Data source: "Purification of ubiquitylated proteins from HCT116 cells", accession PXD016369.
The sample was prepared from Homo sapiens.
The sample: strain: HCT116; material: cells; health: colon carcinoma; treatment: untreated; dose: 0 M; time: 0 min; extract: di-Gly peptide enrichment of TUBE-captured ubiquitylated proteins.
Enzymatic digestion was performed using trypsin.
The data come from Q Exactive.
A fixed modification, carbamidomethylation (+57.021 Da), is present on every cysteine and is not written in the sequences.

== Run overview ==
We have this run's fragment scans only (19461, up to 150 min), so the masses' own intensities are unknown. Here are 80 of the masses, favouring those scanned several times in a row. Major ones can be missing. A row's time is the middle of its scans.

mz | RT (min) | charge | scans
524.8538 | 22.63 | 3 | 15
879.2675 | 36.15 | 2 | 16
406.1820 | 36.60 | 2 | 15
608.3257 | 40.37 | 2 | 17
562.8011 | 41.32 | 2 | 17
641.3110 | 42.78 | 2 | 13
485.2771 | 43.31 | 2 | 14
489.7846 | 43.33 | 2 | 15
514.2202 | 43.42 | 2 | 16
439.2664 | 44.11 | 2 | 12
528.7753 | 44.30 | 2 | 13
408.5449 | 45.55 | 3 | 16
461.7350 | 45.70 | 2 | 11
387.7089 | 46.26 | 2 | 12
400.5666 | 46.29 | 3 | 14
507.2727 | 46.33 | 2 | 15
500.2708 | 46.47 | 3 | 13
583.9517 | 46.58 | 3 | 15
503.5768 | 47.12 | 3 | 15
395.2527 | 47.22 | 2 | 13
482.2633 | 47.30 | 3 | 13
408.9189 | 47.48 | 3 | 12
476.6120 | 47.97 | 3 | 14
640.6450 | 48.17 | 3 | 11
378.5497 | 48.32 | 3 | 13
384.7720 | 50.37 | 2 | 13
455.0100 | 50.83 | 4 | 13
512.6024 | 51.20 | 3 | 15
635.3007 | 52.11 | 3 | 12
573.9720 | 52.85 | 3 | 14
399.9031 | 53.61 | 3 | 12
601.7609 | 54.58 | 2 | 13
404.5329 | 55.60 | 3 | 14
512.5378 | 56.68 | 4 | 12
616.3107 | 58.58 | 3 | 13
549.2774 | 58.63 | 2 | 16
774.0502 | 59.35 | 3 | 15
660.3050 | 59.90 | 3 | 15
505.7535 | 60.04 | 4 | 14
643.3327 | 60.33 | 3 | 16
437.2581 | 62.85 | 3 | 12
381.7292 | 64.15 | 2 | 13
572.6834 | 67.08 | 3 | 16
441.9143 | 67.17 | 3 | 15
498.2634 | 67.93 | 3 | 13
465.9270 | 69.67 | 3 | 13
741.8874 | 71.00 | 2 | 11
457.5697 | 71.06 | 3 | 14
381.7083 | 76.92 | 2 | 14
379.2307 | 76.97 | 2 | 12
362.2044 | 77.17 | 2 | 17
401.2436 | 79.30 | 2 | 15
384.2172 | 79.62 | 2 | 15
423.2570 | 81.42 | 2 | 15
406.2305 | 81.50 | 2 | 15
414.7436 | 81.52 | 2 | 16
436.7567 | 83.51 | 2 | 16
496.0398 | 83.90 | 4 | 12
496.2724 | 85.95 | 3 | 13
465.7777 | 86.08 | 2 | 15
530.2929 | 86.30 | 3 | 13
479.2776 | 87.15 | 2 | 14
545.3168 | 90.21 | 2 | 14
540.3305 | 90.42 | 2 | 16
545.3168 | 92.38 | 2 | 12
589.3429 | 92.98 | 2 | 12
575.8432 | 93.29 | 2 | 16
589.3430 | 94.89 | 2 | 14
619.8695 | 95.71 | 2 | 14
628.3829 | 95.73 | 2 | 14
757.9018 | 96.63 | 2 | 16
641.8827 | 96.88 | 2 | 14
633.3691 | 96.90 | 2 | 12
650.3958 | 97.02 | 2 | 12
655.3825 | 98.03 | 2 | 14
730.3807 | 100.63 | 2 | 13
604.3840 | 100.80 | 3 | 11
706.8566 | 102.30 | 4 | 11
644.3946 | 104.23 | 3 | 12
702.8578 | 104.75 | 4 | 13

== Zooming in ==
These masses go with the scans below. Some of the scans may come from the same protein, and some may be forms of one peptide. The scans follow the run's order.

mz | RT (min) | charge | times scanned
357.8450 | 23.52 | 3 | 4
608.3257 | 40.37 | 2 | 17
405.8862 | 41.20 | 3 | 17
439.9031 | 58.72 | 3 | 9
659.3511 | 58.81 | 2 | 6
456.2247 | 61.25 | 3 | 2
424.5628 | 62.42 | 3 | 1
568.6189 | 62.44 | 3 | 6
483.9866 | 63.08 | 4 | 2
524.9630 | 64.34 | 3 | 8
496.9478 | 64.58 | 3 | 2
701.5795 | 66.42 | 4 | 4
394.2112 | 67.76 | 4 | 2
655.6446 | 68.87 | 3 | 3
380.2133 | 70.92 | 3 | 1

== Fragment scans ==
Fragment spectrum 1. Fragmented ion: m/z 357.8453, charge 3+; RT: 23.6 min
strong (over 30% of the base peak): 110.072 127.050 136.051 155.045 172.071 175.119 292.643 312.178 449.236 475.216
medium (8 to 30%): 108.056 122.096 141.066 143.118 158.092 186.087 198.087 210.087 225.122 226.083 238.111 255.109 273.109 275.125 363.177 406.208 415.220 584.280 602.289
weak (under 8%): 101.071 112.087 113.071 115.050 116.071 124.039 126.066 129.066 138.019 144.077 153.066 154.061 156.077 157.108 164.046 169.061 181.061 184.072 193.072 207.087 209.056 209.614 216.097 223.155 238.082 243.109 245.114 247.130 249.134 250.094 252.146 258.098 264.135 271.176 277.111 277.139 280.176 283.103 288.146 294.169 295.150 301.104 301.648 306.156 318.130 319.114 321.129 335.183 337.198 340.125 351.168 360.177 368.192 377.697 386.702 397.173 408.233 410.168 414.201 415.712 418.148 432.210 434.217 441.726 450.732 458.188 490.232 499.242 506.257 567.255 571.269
Interpreted peaks: none made
Putative IDs: unknown

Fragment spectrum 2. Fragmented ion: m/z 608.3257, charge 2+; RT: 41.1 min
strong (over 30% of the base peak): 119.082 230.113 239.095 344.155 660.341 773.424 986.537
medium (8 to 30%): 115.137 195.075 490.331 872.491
Interpreted peaks: y5 = 660.341; y6 = 773.424; y7 = 872.491; y8 = 986.537; b2 = 230.113; b3 = 344.155
Putative IDs:
* TQNVLGEK[GG]GR, 90%
Protein: Small ribosomal subunit protein uS3 (RPS3, P23396)

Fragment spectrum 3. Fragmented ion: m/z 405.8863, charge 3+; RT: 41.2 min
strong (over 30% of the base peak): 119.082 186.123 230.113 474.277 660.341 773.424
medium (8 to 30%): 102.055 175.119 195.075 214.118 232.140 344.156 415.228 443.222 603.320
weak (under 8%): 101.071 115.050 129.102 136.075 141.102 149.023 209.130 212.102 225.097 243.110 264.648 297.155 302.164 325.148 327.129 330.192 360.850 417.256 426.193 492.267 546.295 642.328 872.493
The same neutral mass as scan 2, at another charge and at about the same time. Recurring here: that scan's b2, b3, y5, y6 and y7.
Interpreted peaks: y1 = 175.119; y2 = 232.140; y3 = 474.277; y4 = 603.320; y4++ = 302.164; y5 = 660.341; y6 = 773.424; y7 = 872.493; b2 = 230.113; b3 = 344.156; b4 = 443.222; y5-H2O = 642.328; b2-H2O = 212.102; b3-NH3 = 327.129; b4-NH3 = 426.193; a4 = 415.228; internal NV-CO = 186.123; internal NV = 214.118; internal QN = 243.110; Q immonium = 101.071; E immonium = 102.055
Putative IDs:
* TQNVLGEK[GG]GR, 99%
Protein: Small ribosomal subunit protein uS3 (RPS3, P23396)

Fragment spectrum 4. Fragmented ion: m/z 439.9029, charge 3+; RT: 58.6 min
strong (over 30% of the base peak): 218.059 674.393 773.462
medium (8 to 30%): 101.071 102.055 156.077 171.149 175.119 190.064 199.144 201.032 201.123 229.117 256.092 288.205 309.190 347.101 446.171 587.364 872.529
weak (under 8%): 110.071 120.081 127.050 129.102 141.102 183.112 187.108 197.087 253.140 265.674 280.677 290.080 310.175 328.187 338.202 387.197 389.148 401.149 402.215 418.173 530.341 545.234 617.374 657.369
Interpreted peaks: y1 = 175.119; y2 = 288.205; y3 = 530.341; y3++ = 265.674; y4 = 587.364; y5 = 674.393; y6 = 773.462; y7 = 872.529; b2 = 218.059; b3 = 347.101; b4 = 446.171; b5 = 545.234; y5-NH3 = 657.369; a2 = 190.064; a4 = 418.173; internal VV-CO = 171.149; internal VS = 187.108; internal VV = 199.144; internal EV-CO = 201.123; internal EV = 229.117; internal CE = 290.080; internal EVV-H2O = 310.175; internal EVV = 328.187; internal SGK[GG] = 387.197; internal CEV = 389.148; E immonium = 102.055
Putative IDs:
* GCEVVVSGK[GG]LR, 99%
Protein: Small ribosomal subunit protein uS3 (RPS3, P23396)

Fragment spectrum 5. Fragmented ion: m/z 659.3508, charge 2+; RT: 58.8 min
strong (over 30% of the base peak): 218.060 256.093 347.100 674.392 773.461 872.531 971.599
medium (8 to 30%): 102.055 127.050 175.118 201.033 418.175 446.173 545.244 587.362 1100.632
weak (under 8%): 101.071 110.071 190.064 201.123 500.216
The same neutral mass as scan 4, at another charge and at about the same time. Recurring here: that scan's b3, b4, b5, y1, y4, y5, y6 and y7.
Interpreted peaks: y1 = 175.118; y4 = 587.362; y5 = 674.392; y6 = 773.461; y7 = 872.531; y8 = 971.599; y9 = 1100.632; b2 = 218.060; b3 = 347.100; b4 = 446.173; b5 = 545.244; a2 = 190.064; a4 = 418.175; E immonium = 102.055
Putative IDs:
* GCEVVVSGK[GG]LR, 99%
Protein: Small ribosomal subunit protein uS3 (RPS3, P23396)

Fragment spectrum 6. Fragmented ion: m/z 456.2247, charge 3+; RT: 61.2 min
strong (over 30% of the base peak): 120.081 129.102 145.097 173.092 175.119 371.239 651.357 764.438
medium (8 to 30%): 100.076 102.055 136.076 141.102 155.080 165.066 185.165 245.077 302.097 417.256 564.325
Interpreted peaks: y1 = 175.119; y2 = 417.256; y3 = 564.325; y4 = 651.357; y5 = 764.438; b2 = 173.092; b2-H2O = 155.080; a2 = 145.097; internal DE = 245.077; internal ADD = 302.097; E immonium = 102.055; F immonium = 120.081
Putative IDs:
* ATADDELSFK[GG]R, 99%
Protein: Growth factor receptor-bound protein 2 (GRB2, P62993)

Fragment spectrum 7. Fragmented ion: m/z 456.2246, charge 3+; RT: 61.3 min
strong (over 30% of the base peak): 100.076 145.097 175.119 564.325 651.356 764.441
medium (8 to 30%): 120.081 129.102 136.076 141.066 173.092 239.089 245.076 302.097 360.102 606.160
The same precursor as scan 6 and at about the same time. The peaks in common include scan 6's b2, y1, y3, y4 and y5.
Interpreted peaks: y1 = 175.119; y3 = 564.325; y4 = 651.356; y5 = 764.441; b2 = 173.092; a2 = 145.097; internal DE = 245.076; internal ADD = 302.097; internal DDE = 360.102; F immonium = 120.081
Putative IDs:
* ATADDELSFK[GG]R, 99%
Protein: Growth factor receptor-bound protein 2 (GRB2, P62993)

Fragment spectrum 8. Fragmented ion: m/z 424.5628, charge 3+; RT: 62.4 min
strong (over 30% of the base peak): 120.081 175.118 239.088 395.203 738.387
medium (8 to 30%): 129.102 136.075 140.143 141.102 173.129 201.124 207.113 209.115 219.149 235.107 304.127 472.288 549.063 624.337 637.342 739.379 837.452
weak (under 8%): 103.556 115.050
Interpreted peaks: y1 = 175.118; y3 = 395.203; y4 = 637.342; y5 = 738.387; y6 = 837.452; b2 = 201.124; a2 = 173.129; internal SF-CO = 207.113; internal SF = 235.107; F immonium = 120.081; Y immonium = 136.075
Putative IDs:
* LSSFVTK[GG]GYR, 99%
Protein: Multifunctional protein CAD (CAD, P27708)

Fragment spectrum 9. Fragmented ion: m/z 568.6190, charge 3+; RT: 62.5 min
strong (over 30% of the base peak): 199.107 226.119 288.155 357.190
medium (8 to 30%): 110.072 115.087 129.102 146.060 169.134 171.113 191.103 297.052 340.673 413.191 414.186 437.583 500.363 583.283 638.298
Interpreted peaks: y2 = 191.103; y3 = 288.155; b3 = 357.190; b5 = 583.283; b6++ = 340.673; internal PT-CO = 171.113; internal PT = 199.107; internal PQ = 226.119; internal PPAM[Oxidation]PQ = 638.298
Putative IDs:
* GGK[GG]PEPPAM[Oxidation]PQPVPTA, 90%
Protein: Small ribosomal subunit protein uS3 (RPS3, P23396)

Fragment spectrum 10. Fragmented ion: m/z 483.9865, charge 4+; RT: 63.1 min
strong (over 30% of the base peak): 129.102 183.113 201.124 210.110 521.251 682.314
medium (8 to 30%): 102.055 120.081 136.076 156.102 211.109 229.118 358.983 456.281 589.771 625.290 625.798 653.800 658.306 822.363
Interpreted peaks: y4 = 521.251; y5 = 658.306; y8++ = 589.771; y9++ = 625.290; y10++ = 653.800; y11++ = 682.314; b2 = 229.118; b2-H2O = 211.109; a1 = 102.055; a2 = 201.124; Y immonium = 136.076
Putative IDs:
* EVEVIGGADK[GG]YHSVCR, 90%
Protein: Thymidine kinase, cytosolic (TK1, P04183)

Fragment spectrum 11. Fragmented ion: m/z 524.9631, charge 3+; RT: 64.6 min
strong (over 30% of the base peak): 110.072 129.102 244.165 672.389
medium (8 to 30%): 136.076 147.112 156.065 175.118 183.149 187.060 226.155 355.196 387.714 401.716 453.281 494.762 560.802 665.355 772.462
Interpreted peaks: y1 = 147.112; y2 = 244.165; y6 = 672.389; y10++ = 560.802; b3 = 453.281; b5 = 665.355; b6++ = 401.716; b8++ = 494.762; y1-H2O = 129.102; y2-H2O = 226.155; y3-H2O = 355.196; H immonium = 110.072
Putative IDs:
* K[GG]PLPDHVSIVEPK, 99%
Protein: Small ribosomal subunit protein uS3 (RPS3, P23396)

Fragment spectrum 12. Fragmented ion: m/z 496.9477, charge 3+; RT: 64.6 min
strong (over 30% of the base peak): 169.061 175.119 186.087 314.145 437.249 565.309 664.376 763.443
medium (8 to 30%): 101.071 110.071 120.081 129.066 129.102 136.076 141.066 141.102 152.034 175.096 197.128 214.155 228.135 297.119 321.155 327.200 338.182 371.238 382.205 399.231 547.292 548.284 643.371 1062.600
Interpreted peaks: y1 = 175.119; y2 = 338.182; y3 = 437.249; y4 = 565.309; y5 = 664.376; y6 = 763.443; y8 = 1062.600; b2 = 186.087; b3 = 314.145; y2-NH3 = 321.155; y4-NH3 = 548.284; b2-NH3 = 169.061; b3-NH3 = 297.119; internal VQ = 228.135; internal VVQ = 327.200; internal GK[GG]V = 399.231; Q immonium = 101.071; Y immonium = 136.076
Putative IDs:
* GQQIGK[GG]VVQVYR, 99%
Protein: Large ribosomal subunit protein uL24 (RPL26, P61254) (or a close relative)

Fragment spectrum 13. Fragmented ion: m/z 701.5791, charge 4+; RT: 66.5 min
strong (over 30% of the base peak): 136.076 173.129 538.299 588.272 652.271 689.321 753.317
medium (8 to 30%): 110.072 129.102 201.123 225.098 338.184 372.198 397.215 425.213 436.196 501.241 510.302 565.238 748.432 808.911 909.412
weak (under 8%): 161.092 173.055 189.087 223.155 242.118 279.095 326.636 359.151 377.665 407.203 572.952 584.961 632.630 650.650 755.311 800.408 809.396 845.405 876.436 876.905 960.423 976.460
Interpreted peaks: y3 = 436.196; y4 = 565.238; y5 = 652.271; y5++ = 326.636; y6 = 753.317; y8 = 909.412; b2 = 201.123; b4 = 425.213; b5 = 538.299; b7 = 748.432; b14++ = 808.911; b17++ = 976.460; y3-CH4SO = 372.198; y4-CH4SO = 501.241; y5-CH4SO = 588.272; y6-CH4SO = 689.321; y8-CH4SO = 845.405; b4-H2O = 407.203; a2 = 173.129; a4 = 397.215; a5 = 510.302; internal TS-CO = 161.092; internal DG = 173.055; internal TS = 189.087; internal SH = 225.098; internal YD = 279.095; internal LSH = 338.184; H immonium = 110.072; Y immonium = 136.076
Putative IDs:
* SLSHLPLHSSK[GG]EDAYDGVTSENM[Oxidation]R, 90%
Protein: Transmembrane protein 106B (TMEM106B, Q9NUM4)

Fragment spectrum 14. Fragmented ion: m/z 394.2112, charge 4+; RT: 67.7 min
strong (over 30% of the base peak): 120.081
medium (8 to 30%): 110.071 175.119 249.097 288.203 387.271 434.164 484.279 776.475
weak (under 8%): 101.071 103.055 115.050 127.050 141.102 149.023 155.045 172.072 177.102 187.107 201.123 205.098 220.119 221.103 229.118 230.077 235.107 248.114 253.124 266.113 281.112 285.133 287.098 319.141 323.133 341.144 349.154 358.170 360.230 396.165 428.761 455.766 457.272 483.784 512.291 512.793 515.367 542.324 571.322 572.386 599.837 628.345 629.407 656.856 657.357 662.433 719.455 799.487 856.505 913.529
Interpreted peaks: y1 = 175.119; y2 = 288.203; y3 = 387.271; y4 = 629.407; y5 = 776.475; y6 = 913.529; y6++ = 457.272; y9++ = 628.345; b2 = 205.098; b3 = 319.141; b4 = 434.164; y7-NH3++ = 512.793; a2 = 177.102; internal GN = 172.072; internal ND = 230.077; internal HF = 285.133; internal GND = 287.098; Q immonium = 101.071; H immonium = 110.071; F immonium = 120.081
Putative IDs:
* FGNDVQHFK[GG]VLR, 99%
Protein: Growth factor receptor-bound protein 2 (GRB2, P62993)

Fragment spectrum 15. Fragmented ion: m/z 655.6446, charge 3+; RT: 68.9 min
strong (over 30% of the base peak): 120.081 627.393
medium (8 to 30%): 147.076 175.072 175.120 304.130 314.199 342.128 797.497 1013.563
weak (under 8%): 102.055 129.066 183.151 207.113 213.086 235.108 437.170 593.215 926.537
Interpreted peaks: y1 = 175.120; y4 = 627.393; y4++ = 314.199; y6 = 797.497; y7 = 926.537; y8 = 1013.563; b2 = 175.072; b3-H2O = 304.130; b6-H2O = 593.215; a2 = 147.076; internal SF-CO = 207.113; internal DP = 213.086; internal SF = 235.108; internal PDE = 342.128; E immonium = 102.055; F immonium = 120.081
Putative IDs:
* SSFSSDPDESEGIPLK[GG]R, 90%
Protein: Isoform Short of Proliferation marker protein Ki-67 (MKI67, P46013-2)

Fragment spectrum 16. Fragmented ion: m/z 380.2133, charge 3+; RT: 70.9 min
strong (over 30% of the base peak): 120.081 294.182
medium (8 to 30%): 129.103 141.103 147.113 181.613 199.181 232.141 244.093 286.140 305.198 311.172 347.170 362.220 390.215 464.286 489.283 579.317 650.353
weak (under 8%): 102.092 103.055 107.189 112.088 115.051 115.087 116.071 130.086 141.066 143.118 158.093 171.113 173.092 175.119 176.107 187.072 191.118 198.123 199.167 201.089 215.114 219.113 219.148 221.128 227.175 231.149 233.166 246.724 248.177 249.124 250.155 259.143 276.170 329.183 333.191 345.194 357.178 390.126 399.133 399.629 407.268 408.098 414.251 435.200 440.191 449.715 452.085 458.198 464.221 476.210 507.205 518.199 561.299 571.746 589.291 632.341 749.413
Interpreted peaks: y1 = 147.113; y2 = 294.182; y3 = 407.268; y4 = 464.286; y5 = 579.317; y6 = 650.353; b2 = 390.215; b3 = 489.283; y1-H2O = 129.103; y1-NH3 = 130.086; y2-H2O = 276.170; y5-H2O = 561.299; y6-H2O = 632.341; a2 = 362.220; internal VA-CO = 143.118; internal VA = 171.113; internal AD = 187.072; internal ADG = 244.093; internal VAD = 286.140; internal ADGI = 357.178; F immonium = 120.081
Putative IDs:
* K[GG]FVADGIFK, 99%
Protein: Small ribosomal subunit protein uS3 (RPS3, P23396)

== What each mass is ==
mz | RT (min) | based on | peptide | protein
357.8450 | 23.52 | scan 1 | not assigned | -
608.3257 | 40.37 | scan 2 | TQNVLGEK[GG]GR | RPS3
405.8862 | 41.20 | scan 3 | TQNVLGEK[GG]GR | RPS3
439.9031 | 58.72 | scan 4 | GCEVVVSGK[GG]LR | RPS3
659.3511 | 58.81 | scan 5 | GCEVVVSGK[GG]LR | RPS3
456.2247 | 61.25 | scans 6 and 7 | ATADDELSFK[GG]R | GRB2
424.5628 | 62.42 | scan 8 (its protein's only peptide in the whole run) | LSSFVTK[GG]GYR | CAD (rests on one peptide)
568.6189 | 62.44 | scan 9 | GGK[GG]PEPPAM[Oxidation]PQPVPTA | RPS3
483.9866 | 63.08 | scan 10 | EVEVIGGADK[GG]YHSVCR | TK1
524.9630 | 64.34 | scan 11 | K[GG]PLPDHVSIVEPK | RPS3
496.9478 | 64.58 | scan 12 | GQQIGK[GG]VVQVYR | RPL26 (or a close relative)
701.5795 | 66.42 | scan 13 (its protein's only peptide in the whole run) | SLSHLPLHSSK[GG]EDAYDGVTSENM[Oxidation]R | TMEM106B (rests on one peptide)
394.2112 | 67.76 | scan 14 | FGNDVQHFK[GG]VLR | GRB2
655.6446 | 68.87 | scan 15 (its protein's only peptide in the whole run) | SSFSSDPDESEGIPLK[GG]R | MKI67 (rests on one peptide)
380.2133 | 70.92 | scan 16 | K[GG]FVADGIFK | RPS3

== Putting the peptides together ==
- Scans 2, 3, 4, 5, 9, 11 and 16: 5 peptides of Small ribosomal subunit protein uS3 (RPS3, P23396). These scans cover residues 10-18, 55-64, 133-143, 202-214 and 228-243 of its 243 residues.
- Scans 6, 7 and 14: 2 peptides of Growth factor receptor-bound protein 2 (GRB2, P62993). These scans cover residues 11-21 and 101-112 of its 217 residues.